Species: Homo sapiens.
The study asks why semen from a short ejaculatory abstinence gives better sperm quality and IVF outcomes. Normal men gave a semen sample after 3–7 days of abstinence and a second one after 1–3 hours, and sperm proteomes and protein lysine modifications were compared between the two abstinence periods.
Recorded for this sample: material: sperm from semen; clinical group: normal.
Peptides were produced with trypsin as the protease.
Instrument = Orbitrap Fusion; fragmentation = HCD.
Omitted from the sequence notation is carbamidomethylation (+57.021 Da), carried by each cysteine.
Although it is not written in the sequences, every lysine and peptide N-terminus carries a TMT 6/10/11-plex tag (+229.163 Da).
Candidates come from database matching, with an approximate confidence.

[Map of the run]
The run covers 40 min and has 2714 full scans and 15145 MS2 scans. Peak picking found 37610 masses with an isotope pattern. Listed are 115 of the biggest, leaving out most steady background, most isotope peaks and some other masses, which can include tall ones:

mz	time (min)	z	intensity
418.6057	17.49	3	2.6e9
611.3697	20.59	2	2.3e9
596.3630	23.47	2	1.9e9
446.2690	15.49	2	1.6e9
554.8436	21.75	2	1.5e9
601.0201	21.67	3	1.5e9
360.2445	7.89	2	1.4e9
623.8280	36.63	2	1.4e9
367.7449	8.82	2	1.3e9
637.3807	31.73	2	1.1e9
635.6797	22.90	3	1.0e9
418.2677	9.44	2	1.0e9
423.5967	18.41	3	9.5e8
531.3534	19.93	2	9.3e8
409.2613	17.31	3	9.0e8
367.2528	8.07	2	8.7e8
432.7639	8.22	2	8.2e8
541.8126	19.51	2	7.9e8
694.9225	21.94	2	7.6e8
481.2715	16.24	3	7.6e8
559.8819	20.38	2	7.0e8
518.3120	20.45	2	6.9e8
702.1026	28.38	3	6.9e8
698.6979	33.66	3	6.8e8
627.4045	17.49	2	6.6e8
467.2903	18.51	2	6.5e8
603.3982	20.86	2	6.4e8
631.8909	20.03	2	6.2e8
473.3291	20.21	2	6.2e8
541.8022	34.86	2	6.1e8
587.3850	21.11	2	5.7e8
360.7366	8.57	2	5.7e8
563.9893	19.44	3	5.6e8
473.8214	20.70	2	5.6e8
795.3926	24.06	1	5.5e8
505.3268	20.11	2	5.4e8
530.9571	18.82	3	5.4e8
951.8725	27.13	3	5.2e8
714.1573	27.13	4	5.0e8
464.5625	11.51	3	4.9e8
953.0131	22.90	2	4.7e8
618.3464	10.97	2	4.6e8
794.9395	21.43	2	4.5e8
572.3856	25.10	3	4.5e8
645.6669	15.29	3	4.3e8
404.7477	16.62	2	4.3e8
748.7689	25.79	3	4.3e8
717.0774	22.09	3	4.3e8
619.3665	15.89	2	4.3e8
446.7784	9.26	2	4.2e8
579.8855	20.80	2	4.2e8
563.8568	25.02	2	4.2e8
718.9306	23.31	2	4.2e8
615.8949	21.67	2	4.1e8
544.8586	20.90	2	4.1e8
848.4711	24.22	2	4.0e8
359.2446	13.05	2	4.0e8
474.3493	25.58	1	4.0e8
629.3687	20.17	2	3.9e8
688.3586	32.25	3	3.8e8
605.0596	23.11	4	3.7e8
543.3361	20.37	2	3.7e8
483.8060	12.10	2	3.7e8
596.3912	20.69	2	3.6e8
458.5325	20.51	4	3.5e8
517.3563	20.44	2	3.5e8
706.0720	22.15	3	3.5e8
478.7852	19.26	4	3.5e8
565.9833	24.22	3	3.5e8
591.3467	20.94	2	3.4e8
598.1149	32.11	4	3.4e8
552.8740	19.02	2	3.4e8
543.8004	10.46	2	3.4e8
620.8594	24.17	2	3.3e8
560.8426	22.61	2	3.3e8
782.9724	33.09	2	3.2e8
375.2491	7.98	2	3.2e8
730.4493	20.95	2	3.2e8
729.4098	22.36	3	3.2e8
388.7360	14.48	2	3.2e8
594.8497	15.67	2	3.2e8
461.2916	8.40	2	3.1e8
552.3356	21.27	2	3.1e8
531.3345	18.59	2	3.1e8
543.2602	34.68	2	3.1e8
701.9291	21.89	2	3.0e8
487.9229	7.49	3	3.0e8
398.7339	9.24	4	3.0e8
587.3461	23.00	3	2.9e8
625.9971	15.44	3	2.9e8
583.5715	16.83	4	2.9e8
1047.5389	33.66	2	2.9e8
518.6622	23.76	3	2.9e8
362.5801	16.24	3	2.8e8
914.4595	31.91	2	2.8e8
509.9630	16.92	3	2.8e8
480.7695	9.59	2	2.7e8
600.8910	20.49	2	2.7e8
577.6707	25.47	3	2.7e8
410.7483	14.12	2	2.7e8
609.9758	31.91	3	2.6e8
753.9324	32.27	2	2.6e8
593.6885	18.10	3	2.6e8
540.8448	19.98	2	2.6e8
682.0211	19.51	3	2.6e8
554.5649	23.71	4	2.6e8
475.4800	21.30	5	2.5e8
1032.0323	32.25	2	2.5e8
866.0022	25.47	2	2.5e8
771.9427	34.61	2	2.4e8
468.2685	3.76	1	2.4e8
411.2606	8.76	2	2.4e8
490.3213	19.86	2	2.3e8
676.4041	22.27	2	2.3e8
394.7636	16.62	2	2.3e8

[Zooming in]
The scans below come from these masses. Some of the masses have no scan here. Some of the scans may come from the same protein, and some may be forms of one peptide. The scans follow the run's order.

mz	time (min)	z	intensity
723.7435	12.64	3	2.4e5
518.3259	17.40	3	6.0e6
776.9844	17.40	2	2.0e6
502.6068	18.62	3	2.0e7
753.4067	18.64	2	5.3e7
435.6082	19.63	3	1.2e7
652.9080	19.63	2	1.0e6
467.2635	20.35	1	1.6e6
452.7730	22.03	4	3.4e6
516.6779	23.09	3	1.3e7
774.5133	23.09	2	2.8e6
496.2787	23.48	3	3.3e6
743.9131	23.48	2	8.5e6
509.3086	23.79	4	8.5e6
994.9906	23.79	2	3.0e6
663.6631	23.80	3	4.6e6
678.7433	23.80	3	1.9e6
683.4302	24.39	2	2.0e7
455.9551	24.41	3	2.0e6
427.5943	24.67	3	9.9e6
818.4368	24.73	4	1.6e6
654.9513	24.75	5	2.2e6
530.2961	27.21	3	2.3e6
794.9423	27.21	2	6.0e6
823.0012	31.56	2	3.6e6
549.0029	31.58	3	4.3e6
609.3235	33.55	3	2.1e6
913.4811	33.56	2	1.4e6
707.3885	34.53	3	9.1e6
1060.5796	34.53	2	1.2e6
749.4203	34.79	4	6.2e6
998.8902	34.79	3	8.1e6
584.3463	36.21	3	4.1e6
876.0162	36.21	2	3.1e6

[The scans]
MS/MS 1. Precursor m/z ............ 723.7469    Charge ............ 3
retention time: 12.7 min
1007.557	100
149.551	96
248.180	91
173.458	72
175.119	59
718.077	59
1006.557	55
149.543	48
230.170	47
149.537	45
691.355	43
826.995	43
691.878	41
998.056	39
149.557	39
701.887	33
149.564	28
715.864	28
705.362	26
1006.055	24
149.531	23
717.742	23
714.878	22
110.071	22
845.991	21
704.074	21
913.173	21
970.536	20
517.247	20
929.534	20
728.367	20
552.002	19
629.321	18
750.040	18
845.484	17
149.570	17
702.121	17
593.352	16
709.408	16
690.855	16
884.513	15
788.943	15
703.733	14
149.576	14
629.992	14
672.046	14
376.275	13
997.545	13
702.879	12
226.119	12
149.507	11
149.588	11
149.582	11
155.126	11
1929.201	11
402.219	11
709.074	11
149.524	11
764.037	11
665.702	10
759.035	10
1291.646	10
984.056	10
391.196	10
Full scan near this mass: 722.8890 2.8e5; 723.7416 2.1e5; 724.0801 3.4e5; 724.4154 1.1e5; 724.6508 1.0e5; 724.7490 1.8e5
Peak assignments: 175.119 y1 +R | 593.352 y5 | 826.995 y10++ | 884.513 y11++ +D | 402.219 b2 +GD | 517.247 b3 +D | 788.943 b8++ | 845.484 b9++ +L | 929.534 b11++ +PA | 998.056 b12++ +H | 705.362 y6-NH3 | 717.742 precursor-H2O+++ | 718.077 precursor-NH3+++ | 110.071 imm H | 230.170 cleaved tag | 845.991 b9++ 13C
ID: GDDKKTDELPAHR
ID confidence: moderate
Protein: Dynein axonemal heavy chain 7 (DNAH7, Q8WXX0), if the peptide is right

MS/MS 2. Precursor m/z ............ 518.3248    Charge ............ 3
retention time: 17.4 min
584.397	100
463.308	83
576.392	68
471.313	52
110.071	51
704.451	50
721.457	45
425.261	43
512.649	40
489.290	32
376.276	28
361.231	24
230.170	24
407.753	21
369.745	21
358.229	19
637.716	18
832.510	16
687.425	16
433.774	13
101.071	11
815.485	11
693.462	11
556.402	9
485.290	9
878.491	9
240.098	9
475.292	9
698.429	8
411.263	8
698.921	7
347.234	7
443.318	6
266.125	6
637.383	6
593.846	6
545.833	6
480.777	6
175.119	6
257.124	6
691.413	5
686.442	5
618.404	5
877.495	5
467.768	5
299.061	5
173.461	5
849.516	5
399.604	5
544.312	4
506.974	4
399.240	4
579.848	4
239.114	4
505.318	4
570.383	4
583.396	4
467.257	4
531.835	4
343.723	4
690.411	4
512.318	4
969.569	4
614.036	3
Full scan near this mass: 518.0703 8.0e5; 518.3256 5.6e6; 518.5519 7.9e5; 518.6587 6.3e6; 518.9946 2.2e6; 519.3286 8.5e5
Peak assignments: 376.276 y1 +K | 463.308 y2 +S | 576.392 y3 +L | 704.451 y4 +Q | 832.510 y5 +Q | 969.569 y6 +H | 485.290 y6++ | 358.229 b1 +Q | 471.313 b2 +L | 584.397 b3 +I | 721.457 b4 +H | 361.231 b4++ | 849.516 b5 +Q | 425.261 b5++ | 489.290 b6++ +Q | 545.833 b7++ +L | 686.442 y4-H2O | 687.425 y4-NH3 | 343.723 y4-H2O++ | 815.485 y5-NH3 | 407.753 y5-H2O++ | 480.777 b6-NH3++ | 443.318 a2 | 556.402 a3 | 693.462 a4 | 512.318 precursor-H2O+++ | 512.649 precursor-NH3+++ | 257.124 QQ internal | 266.125 HQ internal | 101.071 imm Q | 110.071 imm H | 230.170 cleaved tag
ID: QLIHQQLSK
ID confidence: very high
Protein: Centrosomal protein of 76 kDa (CEP76, Q8TAP6)

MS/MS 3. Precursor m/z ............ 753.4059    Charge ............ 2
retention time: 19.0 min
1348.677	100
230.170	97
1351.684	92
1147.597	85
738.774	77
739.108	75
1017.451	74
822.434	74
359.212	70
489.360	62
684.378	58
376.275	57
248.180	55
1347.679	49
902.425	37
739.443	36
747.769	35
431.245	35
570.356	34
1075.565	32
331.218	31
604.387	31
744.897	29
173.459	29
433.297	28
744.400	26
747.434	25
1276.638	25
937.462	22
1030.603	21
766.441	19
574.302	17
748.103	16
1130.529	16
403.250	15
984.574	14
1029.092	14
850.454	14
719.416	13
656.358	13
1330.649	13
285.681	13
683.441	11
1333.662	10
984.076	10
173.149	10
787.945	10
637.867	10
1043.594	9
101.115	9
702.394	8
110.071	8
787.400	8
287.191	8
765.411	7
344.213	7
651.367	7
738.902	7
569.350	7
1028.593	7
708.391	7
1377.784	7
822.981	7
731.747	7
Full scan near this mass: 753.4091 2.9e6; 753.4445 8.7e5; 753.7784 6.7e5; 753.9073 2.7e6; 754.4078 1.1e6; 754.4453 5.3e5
Peak assignments: 376.275 y1 +K | 489.360 y2 +I | 604.387 y3 +D | 719.416 y4 +D | 850.454 y5 +M | 1075.565 y7 +PQ | 287.191 b1 +G | 344.213 b2 +G | 431.245 b3 +S | 656.358 b5 +PQ | 787.400 b6 +M | 902.425 b7 +D | 1017.451 b8 +D | 1130.529 b9 +I | 702.394 y4-NH3 | 403.250 a3 | 744.400 precursor-H2O++ | 744.897 precursor-NH3++ | 230.170 cleaved tag
ID: GGSPQMDDIK
ID confidence: very high
Protein: Translation initiation factor eIF2B subunit epsilon (EIF2B5, Q13144)

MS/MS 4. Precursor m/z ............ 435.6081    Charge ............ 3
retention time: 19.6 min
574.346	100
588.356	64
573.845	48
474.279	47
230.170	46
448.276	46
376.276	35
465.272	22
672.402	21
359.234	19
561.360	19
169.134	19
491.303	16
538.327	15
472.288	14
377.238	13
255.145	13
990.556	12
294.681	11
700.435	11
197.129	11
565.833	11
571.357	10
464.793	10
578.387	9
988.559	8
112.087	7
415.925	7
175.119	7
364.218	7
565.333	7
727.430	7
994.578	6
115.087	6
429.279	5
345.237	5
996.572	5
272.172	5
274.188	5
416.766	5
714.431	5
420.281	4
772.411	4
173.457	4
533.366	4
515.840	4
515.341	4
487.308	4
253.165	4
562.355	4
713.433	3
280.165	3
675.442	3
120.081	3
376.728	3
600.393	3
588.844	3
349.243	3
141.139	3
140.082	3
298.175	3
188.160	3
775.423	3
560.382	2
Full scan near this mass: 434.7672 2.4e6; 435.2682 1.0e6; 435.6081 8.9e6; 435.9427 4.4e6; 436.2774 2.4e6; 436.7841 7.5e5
Peak assignments: 376.276 y1 +K | 491.303 y2 +D | 588.356 y3 +P | 294.681 y3++ | 464.793 y6++ +AIR | 377.238 b1 +F | 448.276 b2 +A | 561.360 b3 +I | 359.234 b4++ +R | 465.272 b6++ +PD | 474.279 y2-NH3 | 727.430 y4-NH3 | 364.218 y4-NH3++ | 700.435 b4-NH3 | 349.243 a1 | 420.281 a2 | 533.366 a3 | 112.087 imm R-NH3 | 120.081 imm F | 230.170 cleaved tag
ID: FAIRPDK
ID confidence: very high
Protein: NADH-cytochrome b5 reductase 3 (CYB5R3, P00387)

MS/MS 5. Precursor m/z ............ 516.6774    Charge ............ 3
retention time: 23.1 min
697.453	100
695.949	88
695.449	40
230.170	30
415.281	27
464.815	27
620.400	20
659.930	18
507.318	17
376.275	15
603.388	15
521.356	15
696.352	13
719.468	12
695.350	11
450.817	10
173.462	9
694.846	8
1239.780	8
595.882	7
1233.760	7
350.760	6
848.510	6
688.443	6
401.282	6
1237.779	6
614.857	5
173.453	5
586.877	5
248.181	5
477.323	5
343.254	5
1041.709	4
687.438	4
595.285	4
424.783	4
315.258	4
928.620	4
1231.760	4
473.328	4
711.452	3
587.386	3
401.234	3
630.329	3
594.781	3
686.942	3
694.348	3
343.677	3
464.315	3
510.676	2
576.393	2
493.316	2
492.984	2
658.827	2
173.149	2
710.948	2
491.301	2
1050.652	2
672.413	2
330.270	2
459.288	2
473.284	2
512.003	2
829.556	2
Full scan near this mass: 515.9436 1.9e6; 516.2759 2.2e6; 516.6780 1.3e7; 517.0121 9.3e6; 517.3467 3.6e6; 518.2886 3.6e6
Peak assignments: 376.275 y1 +K | 507.318 y2 +M | 620.400 y3 +I | 719.468 y4 +V | 848.510 y5 +E | 603.388 y6++ +K | 343.254 b1 +I | 350.760 b2++ +K | 829.556 b3 +E | 415.281 b3++ | 928.620 b4 +V | 464.815 b4++ | 1041.709 b5 +I | 521.356 b5++ | 586.877 b6++ +M | 315.258 a1 | 510.676 precursor-H2O+++ | 230.170 cleaved tag
ID: IKEVIMK
ID confidence: very high
Protein: Dynein axonemal heavy chain 7 (DNAH7, Q8WXX0)

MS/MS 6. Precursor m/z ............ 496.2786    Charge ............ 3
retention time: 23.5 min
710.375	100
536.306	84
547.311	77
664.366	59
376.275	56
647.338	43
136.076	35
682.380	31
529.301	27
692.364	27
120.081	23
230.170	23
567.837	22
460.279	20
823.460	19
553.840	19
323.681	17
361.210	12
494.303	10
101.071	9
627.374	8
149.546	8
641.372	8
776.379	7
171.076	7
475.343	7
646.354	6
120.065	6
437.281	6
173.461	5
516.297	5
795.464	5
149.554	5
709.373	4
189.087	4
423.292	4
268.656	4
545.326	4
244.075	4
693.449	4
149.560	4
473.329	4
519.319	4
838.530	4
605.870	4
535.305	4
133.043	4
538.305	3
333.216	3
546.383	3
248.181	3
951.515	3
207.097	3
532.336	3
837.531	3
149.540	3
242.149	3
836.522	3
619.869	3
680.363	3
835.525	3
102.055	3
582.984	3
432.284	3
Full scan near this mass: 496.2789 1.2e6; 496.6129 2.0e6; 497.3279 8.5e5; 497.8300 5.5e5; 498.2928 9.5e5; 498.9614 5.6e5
Peak assignments: 376.275 y1 +K | 536.306 y2 +C | 268.656 y2++ | 664.366 y3 +Q | 361.210 b1 +M | 460.279 b2 +V | 547.311 b3 +S | 710.375 b4 +Y | 823.460 b5 +I | 951.515 b6 +Q | 646.354 y3-H2O | 647.338 y3-NH3 | 529.301 b3-H2O | 692.364 b4-H2O | 333.216 a1 | 432.284 a2 | 519.319 a3 | 682.380 a4 | 795.464 a5 | 242.149 IQ internal | 101.071 imm Q | 133.043 imm C(cam) | 136.076 imm Y | 230.170 cleaved tag
ID: MVSYIQCK
ID confidence: very high
Protein: Ubiquitin carboxyl-terminal hydrolase 7 (USP7, Q93009)

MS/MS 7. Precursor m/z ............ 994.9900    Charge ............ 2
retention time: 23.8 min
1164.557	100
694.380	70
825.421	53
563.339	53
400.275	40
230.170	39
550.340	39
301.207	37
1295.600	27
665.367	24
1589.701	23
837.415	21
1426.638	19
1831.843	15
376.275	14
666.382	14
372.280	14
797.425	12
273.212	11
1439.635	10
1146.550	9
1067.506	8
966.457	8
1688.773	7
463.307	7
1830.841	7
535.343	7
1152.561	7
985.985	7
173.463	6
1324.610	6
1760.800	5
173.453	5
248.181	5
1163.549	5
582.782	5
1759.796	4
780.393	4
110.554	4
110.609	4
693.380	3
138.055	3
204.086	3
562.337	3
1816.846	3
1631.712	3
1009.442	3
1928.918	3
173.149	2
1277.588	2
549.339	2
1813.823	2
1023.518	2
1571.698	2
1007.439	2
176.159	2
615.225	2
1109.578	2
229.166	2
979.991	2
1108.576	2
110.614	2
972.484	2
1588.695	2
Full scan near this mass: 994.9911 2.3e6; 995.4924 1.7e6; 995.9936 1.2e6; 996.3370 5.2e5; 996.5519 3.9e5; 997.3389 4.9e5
Peak assignments: 376.275 y1 +K | 463.307 y2 +S | 550.340 y3 +S | 665.367 y4 +D | 780.393 y5 +D | 837.415 y6 +G | 966.457 y7 +E | 1067.506 y8 +T | 1164.557 y9 +P | 582.782 y9++ | 1295.600 y10 +M | 1426.638 y11 +M | 1589.701 y12 +Y | 1688.773 y13 +V | 301.207 b1 +A | 400.275 b2 +V | 563.339 b3 +Y | 694.380 b4 +M | 825.421 b5 +M | 1023.518 b7 +PT | 1152.561 b8 +E | 1324.610 b10 +GD | 1439.635 b11 +D | 1146.550 y9-H2O | 1277.588 y10-H2O | 1571.698 y12-H2O | 273.212 a1 | 372.280 a2 | 535.343 a3 | 666.382 a4 | 797.425 a5 | 985.985 precursor-H2O++ | 615.225 PTEGDD internal | 230.170 cleaved tag
ID: AVYMMPTEGDDSSK
ID confidence: very high
Protein: Ubiquitin carboxyl-terminal hydrolase 7 (USP7, Q93009)

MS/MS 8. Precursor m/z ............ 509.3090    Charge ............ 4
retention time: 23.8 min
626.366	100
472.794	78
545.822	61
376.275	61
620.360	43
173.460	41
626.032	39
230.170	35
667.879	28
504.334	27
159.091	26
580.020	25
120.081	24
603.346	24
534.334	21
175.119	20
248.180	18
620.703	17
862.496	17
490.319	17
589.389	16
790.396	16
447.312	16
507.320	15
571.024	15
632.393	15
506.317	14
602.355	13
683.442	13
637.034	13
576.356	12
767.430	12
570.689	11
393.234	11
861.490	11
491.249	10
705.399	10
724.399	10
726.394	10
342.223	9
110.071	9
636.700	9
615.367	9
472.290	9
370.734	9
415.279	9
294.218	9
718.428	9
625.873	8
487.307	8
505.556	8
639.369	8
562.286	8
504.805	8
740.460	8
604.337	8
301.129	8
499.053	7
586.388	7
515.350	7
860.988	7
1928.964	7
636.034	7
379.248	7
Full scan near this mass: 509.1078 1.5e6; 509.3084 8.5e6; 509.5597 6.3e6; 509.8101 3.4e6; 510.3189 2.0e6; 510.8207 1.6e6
Peak assignments: 175.119 y1 +R | 379.248 y5++ | 472.290 y6++ +W | 545.822 y7++ +F | 724.399 y10++ +IED | 294.218 b1++ +K | 415.279 b3++ +IE | 472.794 b4++ +D | 639.369 b6++ +FW | 667.879 b7++ +G | 620.703 b10+++ +PAK | 515.350 y2-NH3 | 586.388 y3-NH3 | 683.442 y4-NH3 | 342.223 y4-NH3++ | 740.460 y5-NH3 | 370.734 y5-NH3++ | 504.805 precursor-H2O++++ | 120.081 imm F | 159.091 imm W | 230.170 cleaved tag
ID: KIEDFWGPAKR
ID confidence: very high
Protein: Dynein axonemal heavy chain 7 (DNAH7, Q8WXX0)

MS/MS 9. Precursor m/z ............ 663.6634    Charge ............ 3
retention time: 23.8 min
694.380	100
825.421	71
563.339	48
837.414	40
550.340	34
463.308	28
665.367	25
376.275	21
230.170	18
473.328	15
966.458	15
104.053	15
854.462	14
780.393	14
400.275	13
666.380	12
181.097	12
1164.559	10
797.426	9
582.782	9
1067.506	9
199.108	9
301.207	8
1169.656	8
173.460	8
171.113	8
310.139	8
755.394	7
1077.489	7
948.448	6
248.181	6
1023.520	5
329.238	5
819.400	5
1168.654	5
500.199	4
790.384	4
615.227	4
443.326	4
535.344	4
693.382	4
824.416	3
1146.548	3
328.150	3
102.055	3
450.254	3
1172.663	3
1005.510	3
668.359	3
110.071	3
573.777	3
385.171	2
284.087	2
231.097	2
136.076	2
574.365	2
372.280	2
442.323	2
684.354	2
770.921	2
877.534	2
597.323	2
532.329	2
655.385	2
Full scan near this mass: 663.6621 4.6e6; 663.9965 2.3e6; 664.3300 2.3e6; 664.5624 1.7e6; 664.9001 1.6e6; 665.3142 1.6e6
Same neutral mass as scan 7, in a different charge state and at about the same time. Recurring here: that scan's y3, y4, y5, y6, y7, y8, y9 and y9++.
Peak assignments: 376.275 y1 +K | 463.308 y2 +S | 550.340 y3 +S | 665.367 y4 +D | 780.393 y5 +D | 837.414 y6 +G | 966.458 y7 +E | 1067.506 y8 +T | 1164.559 y9 +P | 582.782 y9++ | 301.207 b1 +A | 400.275 b2 +V | 563.339 b3 +Y | 694.380 b4 +M | 825.421 b5 +M | 1023.520 b7 +PT | 532.329 y3-H2O | 819.400 y6-H2O | 948.448 y7-H2O | 1146.548 y9-H2O | 573.777 y9-H2O++ | 1005.510 b7-H2O | 372.280 a2 | 535.344 a3 | 666.380 a4 | 797.426 a5 | 171.113 PT-CO internal | 181.097 PT-H2O internal | 199.108 PT internal | 231.097 TE internal | 310.139 PTE-H2O internal | 328.150 PTE internal | 385.171 PTEG internal | 500.199 PTEGD internal | 615.227 PTEGDD internal | 102.055 imm E | 104.053 imm M | 136.076 imm Y | 230.170 cleaved tag
ID: AVYMMPTEGDDSSK
ID confidence: very high
Protein: Ubiquitin carboxyl-terminal hydrolase 7 (USP7, Q93009)

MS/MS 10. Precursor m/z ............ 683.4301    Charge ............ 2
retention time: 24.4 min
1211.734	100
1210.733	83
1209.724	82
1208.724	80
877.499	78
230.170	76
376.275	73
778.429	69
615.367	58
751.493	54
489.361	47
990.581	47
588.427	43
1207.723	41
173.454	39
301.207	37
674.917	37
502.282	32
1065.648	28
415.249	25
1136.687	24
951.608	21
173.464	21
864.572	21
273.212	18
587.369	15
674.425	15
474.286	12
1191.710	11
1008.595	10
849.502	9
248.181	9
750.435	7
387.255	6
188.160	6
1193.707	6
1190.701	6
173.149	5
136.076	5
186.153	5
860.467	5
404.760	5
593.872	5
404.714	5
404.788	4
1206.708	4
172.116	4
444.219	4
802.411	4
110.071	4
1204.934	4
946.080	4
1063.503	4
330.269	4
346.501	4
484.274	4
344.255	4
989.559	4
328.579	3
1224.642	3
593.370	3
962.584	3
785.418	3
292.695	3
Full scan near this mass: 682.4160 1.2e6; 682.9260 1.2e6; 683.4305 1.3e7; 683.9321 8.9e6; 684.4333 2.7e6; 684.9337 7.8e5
Peak assignments: 376.275 y1 +K | 489.361 y2 +I | 588.427 y3 +V | 751.493 y4 +Y | 864.572 y5 +L | 951.608 y6 +S | 1065.648 y7 +N | 301.207 b1 +A | 415.249 b2 +N | 502.282 b3 +S | 615.367 b4 +L | 778.429 b5 +Y | 877.499 b6 +V | 990.581 b7 +I | 484.274 b3-H2O | 860.467 b6-NH3 | 273.212 a1 | 387.255 a2 | 474.286 a3 | 587.369 a4 | 750.435 a5 | 849.502 a6 | 962.584 a7 | 674.425 precursor-H2O++ | 674.917 precursor-NH3++ | 136.076 imm Y | 230.170 cleaved tag
ID: ANSLYVIK
ID confidence: very high
Protein: Dynein axonemal heavy chain 7 (DNAH7, Q8WXX0)

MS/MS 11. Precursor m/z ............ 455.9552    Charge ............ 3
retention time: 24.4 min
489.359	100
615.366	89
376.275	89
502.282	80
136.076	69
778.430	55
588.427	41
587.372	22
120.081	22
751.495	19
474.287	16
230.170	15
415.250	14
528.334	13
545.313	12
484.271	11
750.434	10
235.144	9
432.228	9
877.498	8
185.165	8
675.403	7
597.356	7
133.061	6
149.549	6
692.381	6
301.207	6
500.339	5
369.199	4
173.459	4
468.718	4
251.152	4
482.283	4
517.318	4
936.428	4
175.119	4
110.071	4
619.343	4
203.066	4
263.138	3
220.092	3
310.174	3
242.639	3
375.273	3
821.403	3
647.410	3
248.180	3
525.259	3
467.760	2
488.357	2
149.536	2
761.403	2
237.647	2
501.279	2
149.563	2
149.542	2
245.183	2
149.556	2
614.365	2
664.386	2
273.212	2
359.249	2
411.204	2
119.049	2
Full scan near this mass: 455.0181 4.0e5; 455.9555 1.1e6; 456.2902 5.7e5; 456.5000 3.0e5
Same neutral mass as scan 10, at another charge and at about the same time. Recurring here: that scan's b3, b4, b5, b6, y1, y2, y3 and y4.
Peak assignments: 376.275 y1 +K | 489.359 y2 +I | 245.183 y2++ | 588.427 y3 +V | 751.495 y4 +Y | 301.207 b1 +A | 415.250 b2 +N | 502.282 b3 +S | 615.366 b4 +L | 778.430 b5 +Y | 877.498 b6 +V | 359.249 y1-NH3 | 484.271 b3-H2O | 597.356 b4-H2O | 761.403 b5-NH3 | 273.212 a1 | 474.287 a3 | 587.372 a4 | 750.434 a5 | 235.144 YV-CO internal | 263.138 YV internal | 136.076 imm Y | 230.170 cleaved tag
ID: ANSLYVIK
ID confidence: very high
Protein: Dynein axonemal heavy chain 7 (DNAH7, Q8WXX0)

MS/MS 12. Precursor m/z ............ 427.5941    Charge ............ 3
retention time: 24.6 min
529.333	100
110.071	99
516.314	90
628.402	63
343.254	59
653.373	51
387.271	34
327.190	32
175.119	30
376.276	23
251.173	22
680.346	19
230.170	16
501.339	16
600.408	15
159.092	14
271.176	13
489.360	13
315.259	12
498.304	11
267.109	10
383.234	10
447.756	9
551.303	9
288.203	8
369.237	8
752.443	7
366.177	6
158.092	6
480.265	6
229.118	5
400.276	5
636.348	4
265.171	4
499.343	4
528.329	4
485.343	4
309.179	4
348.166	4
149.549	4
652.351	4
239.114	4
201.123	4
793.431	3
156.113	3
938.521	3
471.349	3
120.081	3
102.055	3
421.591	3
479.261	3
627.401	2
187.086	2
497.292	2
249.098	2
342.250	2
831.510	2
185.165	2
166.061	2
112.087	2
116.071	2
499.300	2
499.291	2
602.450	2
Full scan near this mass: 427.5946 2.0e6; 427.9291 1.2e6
Peak assignments: 175.119 y1 +R | 288.203 y2 +L | 387.271 y3 +V | 516.314 y4 +E | 653.373 y5 +H | 327.190 y5++ | 752.443 y6 +V | 938.521 y7 +W | 343.254 b1 +L | 529.333 b2 +W | 628.402 b3 +V | 383.234 b4++ +H | 447.756 b5++ +E | 497.292 b6++ +V | 158.092 y1-NH3 | 271.176 y2-NH3 | 498.304 y4-H2O | 499.291 y4-NH3 | 636.348 y5-NH3 | 315.259 a1 | 501.339 a2 | 600.408 a3 | 421.591 precursor-H2O+++ | 201.123 EV-CO internal | 229.118 EV internal | 239.114 HE-CO internal | 249.098 HE-H2O internal | 267.109 HE internal | 348.166 VHE-H2O internal | 366.177 VHE internal | 479.261 HEVL internal | 102.055 imm E | 110.071 imm H | 112.087 imm R-NH3 | 159.092 imm W | 230.170 cleaved tag
ID: LWVHEVLR
ID confidence: very high
Protein: Dynein axonemal heavy chain 7 (DNAH7, Q8WXX0)

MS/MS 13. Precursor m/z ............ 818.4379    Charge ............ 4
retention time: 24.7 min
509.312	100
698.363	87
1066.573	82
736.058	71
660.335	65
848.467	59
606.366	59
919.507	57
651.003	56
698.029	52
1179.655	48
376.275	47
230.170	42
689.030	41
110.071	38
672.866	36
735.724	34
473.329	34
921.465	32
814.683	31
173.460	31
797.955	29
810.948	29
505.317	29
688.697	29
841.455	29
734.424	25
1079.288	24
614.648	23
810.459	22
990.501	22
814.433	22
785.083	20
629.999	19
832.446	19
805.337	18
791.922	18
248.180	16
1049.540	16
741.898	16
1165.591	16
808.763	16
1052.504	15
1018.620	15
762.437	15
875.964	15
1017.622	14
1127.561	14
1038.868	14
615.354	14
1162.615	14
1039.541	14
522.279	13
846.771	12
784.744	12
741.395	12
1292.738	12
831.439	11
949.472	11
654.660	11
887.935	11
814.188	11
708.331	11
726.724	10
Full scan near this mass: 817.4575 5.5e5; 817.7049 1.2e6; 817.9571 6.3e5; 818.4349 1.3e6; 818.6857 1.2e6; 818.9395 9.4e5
Peak assignments: 376.275 y1 +K | 505.317 y2 +E | 606.366 y3 +T | 734.424 y4 +Q | 848.467 y5 +N | 919.507 y6 +A | 1066.573 y7 +F | 1179.655 y8 +L | 1292.738 y9 +L | 1127.561 y17++ | 1017.622 b5 | 509.312 b5++ | 615.354 b7++ +PD | 672.866 b8++ +D | 741.395 b9++ +H | 791.922 b10++ +T | 841.455 b11++ +V | 921.465 b12++ +C | 614.648 b12+++ | 660.335 b13+++ +H | 698.029 b14+++ +L | 735.724 b15+++ +L | 784.744 b16+++ +F | 831.439 y5-NH3 | 1049.540 y7-NH3 | 832.446 b11-H2O++ | 110.071 imm H | 230.170 cleaved tag | 698.363 b14+++ 13C | 736.058 b15+++ 13C | 741.898 b9++ 13C | 785.083 b16+++ 13C | 1018.620 b5 13C
ID: AIMKDPDDHTVCHLLFANQTEK
ID confidence: very high
Protein: NADH-cytochrome b5 reductase 3 (CYB5R3, P00387)

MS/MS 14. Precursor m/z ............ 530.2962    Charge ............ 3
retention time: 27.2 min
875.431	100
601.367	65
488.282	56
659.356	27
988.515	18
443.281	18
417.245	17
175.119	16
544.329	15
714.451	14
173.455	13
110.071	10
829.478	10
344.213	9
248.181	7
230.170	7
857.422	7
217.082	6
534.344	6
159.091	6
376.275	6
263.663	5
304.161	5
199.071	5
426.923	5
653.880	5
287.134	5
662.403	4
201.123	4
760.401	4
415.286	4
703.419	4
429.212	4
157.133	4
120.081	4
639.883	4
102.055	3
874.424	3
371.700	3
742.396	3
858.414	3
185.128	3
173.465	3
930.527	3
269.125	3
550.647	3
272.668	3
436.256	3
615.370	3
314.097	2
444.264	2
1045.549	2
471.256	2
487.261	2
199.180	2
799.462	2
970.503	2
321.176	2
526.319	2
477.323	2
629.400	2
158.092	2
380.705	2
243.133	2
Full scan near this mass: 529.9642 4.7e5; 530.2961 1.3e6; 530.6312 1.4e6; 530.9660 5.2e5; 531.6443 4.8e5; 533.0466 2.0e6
Peak assignments: 175.119 y1 +R | 304.161 y2 +E | 417.245 y3 +L | 488.282 y4 +A | 601.367 y5 +L | 714.451 y6 +I | 829.478 y7 +D | 930.527 y8 +T | 1045.549 y9 +D | 344.213 b1 +N | 443.281 b2 +V | 544.329 b3 +T | 659.356 b4 +D | 760.401 b5 +T | 875.431 b6 +D | 988.515 b7 +I | 158.092 y1-NH3 | 287.134 y2-NH3 | 471.256 y4-NH3 | 526.319 b3-H2O | 742.396 b5-H2O | 857.422 b6-H2O | 970.503 b7-H2O | 415.286 a2 | 157.133 LA-CO internal | 185.128 LA internal | 199.071 TD-H2O internal | 201.123 VT internal | 217.082 TD internal | 243.133 LE internal | 102.055 imm E | 230.170 cleaved tag
ID: NVTDTDILALER
ID confidence: very high
Protein: Golgi pH regulator A (GPR89A, B7ZAQ6)

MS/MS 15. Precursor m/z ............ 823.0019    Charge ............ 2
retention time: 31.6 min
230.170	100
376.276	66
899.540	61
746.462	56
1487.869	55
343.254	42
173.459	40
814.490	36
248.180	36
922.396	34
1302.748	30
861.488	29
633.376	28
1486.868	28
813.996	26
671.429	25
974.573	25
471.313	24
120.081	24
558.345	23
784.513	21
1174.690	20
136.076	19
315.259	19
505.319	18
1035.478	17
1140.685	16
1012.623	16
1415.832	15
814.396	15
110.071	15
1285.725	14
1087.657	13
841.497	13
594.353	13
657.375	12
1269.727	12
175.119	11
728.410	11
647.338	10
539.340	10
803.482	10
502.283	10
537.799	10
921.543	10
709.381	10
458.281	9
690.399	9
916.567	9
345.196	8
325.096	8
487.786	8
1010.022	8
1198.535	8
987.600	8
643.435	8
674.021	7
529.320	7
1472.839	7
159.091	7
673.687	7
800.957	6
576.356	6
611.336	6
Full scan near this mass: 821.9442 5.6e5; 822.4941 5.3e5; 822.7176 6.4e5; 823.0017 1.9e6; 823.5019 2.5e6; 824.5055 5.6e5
Peak assignments: 376.276 y1 +K | 505.319 y2 +E | 633.376 y3 +Q | 746.462 y4 +I | 861.488 y5 +D | 974.573 y6 +L | 487.786 y6++ | 1087.657 y7 +L | 1174.690 y8 +S | 1302.748 y9 +Q | 343.254 b1 +I | 471.313 b2 +Q | 558.345 b3 +S | 671.429 b4 +L | 784.513 b5 +L | 899.540 b6 +D | 1012.623 b7 +I | 1140.685 b8 +Q | 1269.727 b9 +E | 1285.725 y9-NH3 | 315.259 a1 | 643.435 a4 | 813.996 precursor-H2O++ | 814.490 precursor-NH3++ | 230.170 cleaved tag
ID: IQSLLDIQEK
ID confidence: very high
Protein: Ubiquitin carboxyl-terminal hydrolase 7 (USP7, Q93009)

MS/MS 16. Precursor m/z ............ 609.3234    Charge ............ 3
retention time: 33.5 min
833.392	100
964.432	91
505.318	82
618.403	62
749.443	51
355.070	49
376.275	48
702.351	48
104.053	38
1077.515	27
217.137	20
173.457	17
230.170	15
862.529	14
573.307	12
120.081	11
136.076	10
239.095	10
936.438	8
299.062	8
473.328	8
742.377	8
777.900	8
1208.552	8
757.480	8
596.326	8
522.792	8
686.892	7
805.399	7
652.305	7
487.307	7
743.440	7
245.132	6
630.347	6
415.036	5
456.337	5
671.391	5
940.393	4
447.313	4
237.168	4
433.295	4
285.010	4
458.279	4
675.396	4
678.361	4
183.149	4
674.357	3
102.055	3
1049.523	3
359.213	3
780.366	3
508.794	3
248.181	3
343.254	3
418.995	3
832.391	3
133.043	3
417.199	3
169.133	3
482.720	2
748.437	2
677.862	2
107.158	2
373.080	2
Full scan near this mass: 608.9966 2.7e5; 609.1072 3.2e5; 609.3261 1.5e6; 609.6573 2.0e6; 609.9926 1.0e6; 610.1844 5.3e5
Peak assignments: 376.275 y1 +K | 505.318 y2 +E | 618.403 y3 +I | 749.443 y4 +M | 862.529 y5 +I | 359.213 b1 +E | 458.279 b2 +V | 573.307 b3 +D | 702.351 b4 +E | 833.392 b5 +M | 964.432 b6 +M | 1077.515 b7 +I | 1208.552 b8 +M | 487.307 y2-H2O | 674.357 a4 | 805.399 a5 | 936.438 a6 | 1049.523 a7 | 217.137 MI-CO internal | 245.132 MI internal | 102.055 imm E | 104.053 imm M | 230.170 cleaved tag
ID: EVDEMMIMIEK
ID confidence: very high
Protein: Dynein axonemal heavy chain 7 (DNAH7, Q8WXX0)

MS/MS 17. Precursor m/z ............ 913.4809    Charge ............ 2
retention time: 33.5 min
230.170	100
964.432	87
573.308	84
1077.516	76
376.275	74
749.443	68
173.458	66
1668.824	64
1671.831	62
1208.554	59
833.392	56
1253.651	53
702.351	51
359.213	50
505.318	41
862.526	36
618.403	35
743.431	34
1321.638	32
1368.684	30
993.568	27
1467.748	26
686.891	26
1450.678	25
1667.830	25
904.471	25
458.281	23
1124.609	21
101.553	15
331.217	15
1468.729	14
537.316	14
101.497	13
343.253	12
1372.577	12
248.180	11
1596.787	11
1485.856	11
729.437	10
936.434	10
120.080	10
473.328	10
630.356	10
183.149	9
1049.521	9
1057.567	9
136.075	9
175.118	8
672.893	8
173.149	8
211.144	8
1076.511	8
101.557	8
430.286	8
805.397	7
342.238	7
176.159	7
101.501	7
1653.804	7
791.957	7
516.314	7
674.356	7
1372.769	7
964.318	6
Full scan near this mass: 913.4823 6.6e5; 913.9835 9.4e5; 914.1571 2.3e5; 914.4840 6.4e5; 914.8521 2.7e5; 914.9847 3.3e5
Same neutral mass as scan 16, in a different charge state and at about the same time. The peaks in common include scan 16's b6, b7, b8, y1, y2, y3, y4 and y5.
Peak assignments: 376.275 y1 +K | 505.318 y2 +E | 618.403 y3 +I | 749.443 y4 +M | 862.526 y5 +I | 993.568 y6 +M | 1124.609 y7 +M | 1253.651 y8 +E | 1368.684 y9 +D | 1467.748 y10 +V | 359.213 b1 +E | 458.281 b2 +V | 573.308 b3 +D | 702.351 b4 +E | 833.392 b5 +M | 964.432 b6 +M | 1077.516 b7 +I | 1208.554 b8 +M | 1321.638 b9 +I | 1450.678 b10 +E | 331.217 a1 | 430.286 a2 | 674.356 a4 | 805.397 a5 | 936.434 a6 | 1049.521 a7 | 904.471 precursor-H2O++ | 230.170 cleaved tag
ID: EVDEMMIMIEK
ID confidence: very high
Protein: Dynein axonemal heavy chain 7 (DNAH7, Q8WXX0)

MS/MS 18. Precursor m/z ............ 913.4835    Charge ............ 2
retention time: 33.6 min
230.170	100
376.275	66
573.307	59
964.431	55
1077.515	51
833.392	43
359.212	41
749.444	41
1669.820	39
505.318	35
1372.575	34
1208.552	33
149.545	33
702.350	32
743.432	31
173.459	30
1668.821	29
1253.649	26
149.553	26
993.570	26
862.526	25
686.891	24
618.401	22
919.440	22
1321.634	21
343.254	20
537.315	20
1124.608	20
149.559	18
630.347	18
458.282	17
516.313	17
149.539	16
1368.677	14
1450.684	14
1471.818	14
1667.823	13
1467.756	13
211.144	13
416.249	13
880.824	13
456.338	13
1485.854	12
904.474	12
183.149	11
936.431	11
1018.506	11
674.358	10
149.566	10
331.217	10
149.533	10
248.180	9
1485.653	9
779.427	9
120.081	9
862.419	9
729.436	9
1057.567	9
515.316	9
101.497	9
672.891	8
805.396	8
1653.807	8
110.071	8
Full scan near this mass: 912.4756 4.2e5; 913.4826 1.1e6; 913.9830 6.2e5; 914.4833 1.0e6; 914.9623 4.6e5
Same neutral mass as scan 16, in a different charge state and at about the same time. The peaks in common include scan 16's b6, b7, b8, y1, y2, y3, y4 and y5.
Peak assignments: 376.275 y1 +K | 505.318 y2 +E | 618.401 y3 +I | 749.444 y4 +M | 862.526 y5 +I | 993.570 y6 +M | 1124.608 y7 +M | 1253.649 y8 +E | 1368.677 y9 +D | 1467.756 y10 +V | 359.212 b1 +E | 458.282 b2 +V | 573.307 b3 +D | 702.350 b4 +E | 833.392 b5 +M | 964.431 b6 +M | 1077.515 b7 +I | 1208.552 b8 +M | 1321.634 b9 +I | 1450.684 b10 +E | 331.217 a1 | 674.358 a4 | 805.396 a5 | 936.431 a6 | 904.474 precursor-H2O++ | 230.170 cleaved tag
ID: EVDEMMIMIEK
ID confidence: very high
Protein: Dynein axonemal heavy chain 7 (DNAH7, Q8WXX0)

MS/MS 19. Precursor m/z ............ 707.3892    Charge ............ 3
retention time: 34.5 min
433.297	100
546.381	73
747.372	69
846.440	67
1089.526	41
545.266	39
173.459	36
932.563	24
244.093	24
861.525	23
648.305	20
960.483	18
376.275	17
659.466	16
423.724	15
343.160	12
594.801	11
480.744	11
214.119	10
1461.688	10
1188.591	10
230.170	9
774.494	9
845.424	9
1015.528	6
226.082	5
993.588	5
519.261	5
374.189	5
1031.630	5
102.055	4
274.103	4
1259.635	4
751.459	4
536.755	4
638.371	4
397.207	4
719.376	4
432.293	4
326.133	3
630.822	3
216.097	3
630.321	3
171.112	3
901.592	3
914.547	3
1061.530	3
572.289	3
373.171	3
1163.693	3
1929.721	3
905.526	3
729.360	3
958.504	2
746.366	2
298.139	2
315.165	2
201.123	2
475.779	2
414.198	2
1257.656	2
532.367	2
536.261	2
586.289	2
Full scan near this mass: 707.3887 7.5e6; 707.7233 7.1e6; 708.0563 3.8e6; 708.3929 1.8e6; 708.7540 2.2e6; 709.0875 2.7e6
Peak assignments: 376.275 y1 +K | 433.297 y2 +G | 546.381 y3 +L | 659.466 y4 +I | 774.494 y5 +D | 861.525 y6 +S | 932.563 y7 +A | 1031.630 y8 +V | 519.261 b3 +SSD | 648.305 b4 +E | 747.372 b5 +V | 846.440 b6 +V | 960.483 b7 +N | 1089.526 b8 +E | 1188.591 b9 +V | 1259.635 b10 +A | 1461.688 b12 +SD | 914.547 y7-H2O | 729.360 b5-H2O | 719.376 a5 | 1061.530 a8 | 171.112 VA internal | 214.119 VN internal | 216.097 NE-CO internal | 226.082 NE-H2O internal | 244.093 NE internal | 274.103 ASD internal | 343.160 VNE internal | 373.171 VASD internal | 414.198 NEVA internal | 102.055 imm E | 230.170 cleaved tag
ID: SSDEVVNEVASDILGK
ID confidence: very high
Protein: Dynein axonemal heavy chain 7 (DNAH7, Q8WXX0)

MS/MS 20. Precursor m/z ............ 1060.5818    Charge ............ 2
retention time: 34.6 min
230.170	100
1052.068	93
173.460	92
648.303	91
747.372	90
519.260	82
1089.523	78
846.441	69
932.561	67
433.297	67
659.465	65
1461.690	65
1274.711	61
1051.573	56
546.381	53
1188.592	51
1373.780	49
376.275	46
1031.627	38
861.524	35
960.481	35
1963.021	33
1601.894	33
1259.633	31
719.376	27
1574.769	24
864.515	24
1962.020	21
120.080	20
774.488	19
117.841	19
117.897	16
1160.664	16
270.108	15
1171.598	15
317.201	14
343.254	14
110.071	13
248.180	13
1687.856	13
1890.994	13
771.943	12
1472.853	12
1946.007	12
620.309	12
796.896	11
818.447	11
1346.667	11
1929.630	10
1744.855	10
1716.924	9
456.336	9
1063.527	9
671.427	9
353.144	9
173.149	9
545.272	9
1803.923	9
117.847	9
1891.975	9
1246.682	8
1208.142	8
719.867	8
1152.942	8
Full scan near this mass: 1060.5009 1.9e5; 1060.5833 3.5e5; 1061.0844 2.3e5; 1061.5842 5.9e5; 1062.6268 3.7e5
The same neutral mass as scan 19, at another charge and at about the same time. Shared peaks include that scan's y1, y2, y3, y4, y5, y6, y7 and y8.
Peak assignments: 376.275 y1 +K | 433.297 y2 +G | 546.381 y3 +L | 659.465 y4 +I | 774.488 y5 +D | 861.524 y6 +S | 932.561 y7 +A | 1031.627 y8 +V | 1160.664 y9 +E | 1274.711 y10 +N | 1373.780 y11 +V | 1472.853 y12 +V | 1601.894 y13 +E | 1716.924 y14 +D | 317.201 b1 +S | 519.260 b3 +SD | 648.303 b4 +E | 747.372 b5 +V | 846.441 b6 +V | 960.481 b7 +N | 1089.523 b8 +E | 1188.592 b9 +V | 1259.633 b10 +A | 1346.667 b11 +S | 1461.690 b12 +D | 1574.769 b13 +I | 1687.856 b14 +L | 620.309 a4 | 719.376 a5 | 818.447 a6 | 1051.573 precursor-H2O++ | 1052.068 precursor-NH3++ | 230.170 cleaved tag
ID: SSDEVVNEVASDILGK
ID confidence: very high
Protein: Dynein axonemal heavy chain 7 (DNAH7, Q8WXX0)

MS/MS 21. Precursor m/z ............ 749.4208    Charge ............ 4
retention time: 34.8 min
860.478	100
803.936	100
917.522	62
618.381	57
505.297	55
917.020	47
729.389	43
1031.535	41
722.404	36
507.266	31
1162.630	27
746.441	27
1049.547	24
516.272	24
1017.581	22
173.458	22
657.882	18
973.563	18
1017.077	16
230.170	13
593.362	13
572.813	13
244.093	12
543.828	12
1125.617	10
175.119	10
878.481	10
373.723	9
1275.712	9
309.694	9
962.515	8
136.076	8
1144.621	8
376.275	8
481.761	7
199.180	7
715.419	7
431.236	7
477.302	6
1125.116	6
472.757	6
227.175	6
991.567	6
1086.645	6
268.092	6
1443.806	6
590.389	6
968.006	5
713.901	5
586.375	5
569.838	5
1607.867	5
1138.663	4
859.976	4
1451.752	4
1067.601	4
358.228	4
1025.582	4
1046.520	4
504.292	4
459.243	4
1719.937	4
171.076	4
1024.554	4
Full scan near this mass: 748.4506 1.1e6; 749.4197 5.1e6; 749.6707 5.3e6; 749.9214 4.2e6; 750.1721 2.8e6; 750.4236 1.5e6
Peak assignments: 175.119 y1 +R | 729.389 y6 | 1086.645 y7 +K | 543.828 y7++ | 593.362 y8++ +V | 657.882 y9++ +E | 1443.806 y10 +E | 722.404 y10++ | 803.936 y11++ +Y | 1719.937 y12 +L | 860.478 y12++ | 917.020 y13++ +I | 973.563 y14++ +L | 1017.077 y15++ +S | 1067.601 y16++ +T | 1125.116 y17++ +D | 358.228 b2 +AG | 505.297 b3 +F | 618.381 b4 +I | 746.441 b5 +Q | 962.515 b7 +DT | 1049.547 b8 +S | 1162.630 b9 +L | 1275.712 b10 +I | 1031.535 b8-H2O | 1144.621 b9-H2O | 477.302 a3 | 590.389 a4 | 199.180 LI-CO internal | 227.175 LI internal | 244.093 QD internal | 586.375 EVK internal | 715.419 EEVK internal | 136.076 imm Y | 230.170 cleaved tag | 917.522 y13++ 13C | 1017.581 y15++ 13C | 1125.617 y17++ 13C
ID: AGFIQDTSLILYEEVKPNLTER
ID confidence: very high
Protein: Ubiquitin carboxyl-terminal hydrolase 7 (USP7, Q93009)

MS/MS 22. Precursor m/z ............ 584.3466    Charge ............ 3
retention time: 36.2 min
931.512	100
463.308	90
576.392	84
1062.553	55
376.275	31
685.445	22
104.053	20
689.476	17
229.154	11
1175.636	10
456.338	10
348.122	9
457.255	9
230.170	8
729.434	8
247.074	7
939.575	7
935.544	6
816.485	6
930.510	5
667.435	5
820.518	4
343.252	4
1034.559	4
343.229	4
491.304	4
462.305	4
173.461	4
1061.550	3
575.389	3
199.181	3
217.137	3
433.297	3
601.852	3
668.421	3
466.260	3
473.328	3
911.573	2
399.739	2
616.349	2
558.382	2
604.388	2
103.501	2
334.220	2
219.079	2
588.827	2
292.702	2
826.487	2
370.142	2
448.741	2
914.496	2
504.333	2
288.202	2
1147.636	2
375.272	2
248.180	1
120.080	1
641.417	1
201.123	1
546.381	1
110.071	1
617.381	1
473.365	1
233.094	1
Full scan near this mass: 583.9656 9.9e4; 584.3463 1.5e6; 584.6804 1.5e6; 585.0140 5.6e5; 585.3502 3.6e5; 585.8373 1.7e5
Peak assignments: 376.275 y1 +K | 463.308 y2 +S | 576.392 y3 +I | 689.476 y4 +I | 820.518 y5 +M | 935.544 y6 +D | 343.252 b1 +L | 456.338 b2 +L | 685.445 b4 +QT | 816.485 b5 +M | 931.512 b6 +D | 1062.553 b7 +M | 1175.636 b8 +I | 558.382 y3-H2O | 667.435 b4-H2O | 668.421 b4-NH3 | 1034.559 a7 | 1147.636 a8 | 201.123 IS internal | 219.079 MD-CO internal | 233.094 TM internal | 247.074 MD internal | 348.122 TMD internal | 104.053 imm M | 230.170 cleaved tag
ID: LLQTMDMIISK
ID confidence: very high
Protein: Golgi pH regulator A (GPR89A, B7ZAQ6)

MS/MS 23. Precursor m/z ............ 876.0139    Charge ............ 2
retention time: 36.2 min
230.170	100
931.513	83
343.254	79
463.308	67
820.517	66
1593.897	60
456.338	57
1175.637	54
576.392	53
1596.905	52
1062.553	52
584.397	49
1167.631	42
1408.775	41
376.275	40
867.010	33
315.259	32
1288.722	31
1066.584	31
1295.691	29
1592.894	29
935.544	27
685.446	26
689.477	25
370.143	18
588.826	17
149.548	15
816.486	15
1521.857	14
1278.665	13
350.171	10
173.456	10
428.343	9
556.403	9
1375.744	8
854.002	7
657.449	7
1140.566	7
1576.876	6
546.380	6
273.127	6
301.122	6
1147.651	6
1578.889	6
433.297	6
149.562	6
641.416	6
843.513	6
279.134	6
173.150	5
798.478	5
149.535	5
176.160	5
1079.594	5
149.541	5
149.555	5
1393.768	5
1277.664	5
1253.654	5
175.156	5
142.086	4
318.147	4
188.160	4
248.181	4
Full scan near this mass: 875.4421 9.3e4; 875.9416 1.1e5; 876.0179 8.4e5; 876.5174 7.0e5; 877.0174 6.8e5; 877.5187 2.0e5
Same neutral mass as scan 22, in a different charge state and at about the same time. Shared peaks include scan 22's b7, b8, y1, y2, y3, y4, y5 and y6.
Peak assignments: 376.275 y1 +K | 463.308 y2 +S | 576.392 y3 +I | 689.477 y4 +I | 820.517 y5 +M | 935.544 y6 +D | 1066.584 y7 +M | 1167.631 y8 +T | 1295.691 y9 +Q | 1408.775 y10 +L | 343.254 b1 +L | 456.338 b2 +L | 584.397 b3 +Q | 685.446 b4 +T | 816.486 b5 +M | 931.513 b6 +D | 1062.553 b7 +M | 1175.637 b8 +I | 1288.722 b9 +I | 1375.744 b10 +S | 1278.665 y9-NH3 | 798.478 b5-H2O | 315.259 a1 | 428.343 a2 | 556.403 a3 | 657.449 a4 | 867.010 precursor-H2O++ | 230.170 cleaved tag
ID: LLQTMDMIISK
ID confidence: very high
Protein: Golgi pH regulator A (GPR89A, B7ZAQ6)

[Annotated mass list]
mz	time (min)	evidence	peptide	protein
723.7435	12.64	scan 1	GDDKKTDELPAHR (uncertain)	DNAH7, if the peptide is right
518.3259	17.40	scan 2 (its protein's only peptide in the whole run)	QLIHQQLSK	CEP76 (rests on one peptide)
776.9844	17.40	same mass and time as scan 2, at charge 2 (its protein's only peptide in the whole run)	QLIHQQLSK	CEP76 (rests on one peptide)
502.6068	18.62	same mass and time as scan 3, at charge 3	GGSPQMDDIK	EIF2B5
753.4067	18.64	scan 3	GGSPQMDDIK	EIF2B5
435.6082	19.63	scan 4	FAIRPDK	CYB5R3
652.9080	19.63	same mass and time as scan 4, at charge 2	FAIRPDK	CYB5R3
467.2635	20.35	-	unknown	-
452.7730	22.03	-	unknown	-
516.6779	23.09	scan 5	IKEVIMK	DNAH7
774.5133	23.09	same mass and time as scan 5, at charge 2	IKEVIMK	DNAH7
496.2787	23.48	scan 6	MVSYIQCK	USP7
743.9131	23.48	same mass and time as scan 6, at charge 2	MVSYIQCK	USP7
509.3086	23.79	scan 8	KIEDFWGPAKR	DNAH7
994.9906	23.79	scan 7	AVYMMPTEGDDSSK	USP7
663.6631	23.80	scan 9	AVYMMPTEGDDSSK	USP7
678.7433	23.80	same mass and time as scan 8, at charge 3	KIEDFWGPAKR	DNAH7
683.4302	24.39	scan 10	ANSLYVIK	DNAH7
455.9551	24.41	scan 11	ANSLYVIK	DNAH7
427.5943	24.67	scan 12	LWVHEVLR	DNAH7
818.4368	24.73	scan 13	AIMKDPDDHTVCHLLFANQTEK	CYB5R3
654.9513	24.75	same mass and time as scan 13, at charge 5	AIMKDPDDHTVCHLLFANQTEK	CYB5R3
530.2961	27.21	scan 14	NVTDTDILALER	GPR89A
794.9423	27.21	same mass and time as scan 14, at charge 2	NVTDTDILALER	GPR89A
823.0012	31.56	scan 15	IQSLLDIQEK	USP7
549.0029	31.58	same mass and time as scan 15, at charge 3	IQSLLDIQEK	USP7
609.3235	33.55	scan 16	EVDEMMIMIEK	DNAH7
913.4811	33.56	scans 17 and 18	EVDEMMIMIEK	DNAH7
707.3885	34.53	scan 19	SSDEVVNEVASDILGK	DNAH7
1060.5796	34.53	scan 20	SSDEVVNEVASDILGK	DNAH7
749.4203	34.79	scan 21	AGFIQDTSLILYEEVKPNLTER	USP7
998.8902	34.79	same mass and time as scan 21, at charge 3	AGFIQDTSLILYEEVKPNLTER	USP7
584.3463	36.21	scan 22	LLQTMDMIISK	GPR89A
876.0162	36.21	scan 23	LLQTMDMIISK	GPR89A

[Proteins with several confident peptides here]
- Scans 4 and 13: 2 peptides of NADH-cytochrome b5 reductase 3 (CYB5R3, P00387). These scans cover residues 157-163 and 193-214 of its 301 residues.
- Scans 5, 8, 10, 11, 12, 16, 17, 18, 19 and 20: 6 peptides of Dynein axonemal heavy chain 7 (DNAH7, Q8WXX0). These scans cover residues 476-482, 2207-2214, 2622-2632, 2731-2741, 3007-3014 and 3744-3759 of its 4024 residues. Scan 1 may belong here too.
- Scans 6, 7, 9, 15 and 21: 4 peptides of Ubiquitin carboxyl-terminal hydrolase 7 (USP7, Q93009). These scans cover residues 241-254, 328-335, 724-745 and 1024-1033 of its 1102 residues.
- Scans 14, 22 and 23: 2 peptides of Golgi pH regulator A (GPR89A, B7ZAQ6). These scans cover residues 180-191 and 193-203 of its 455 residues.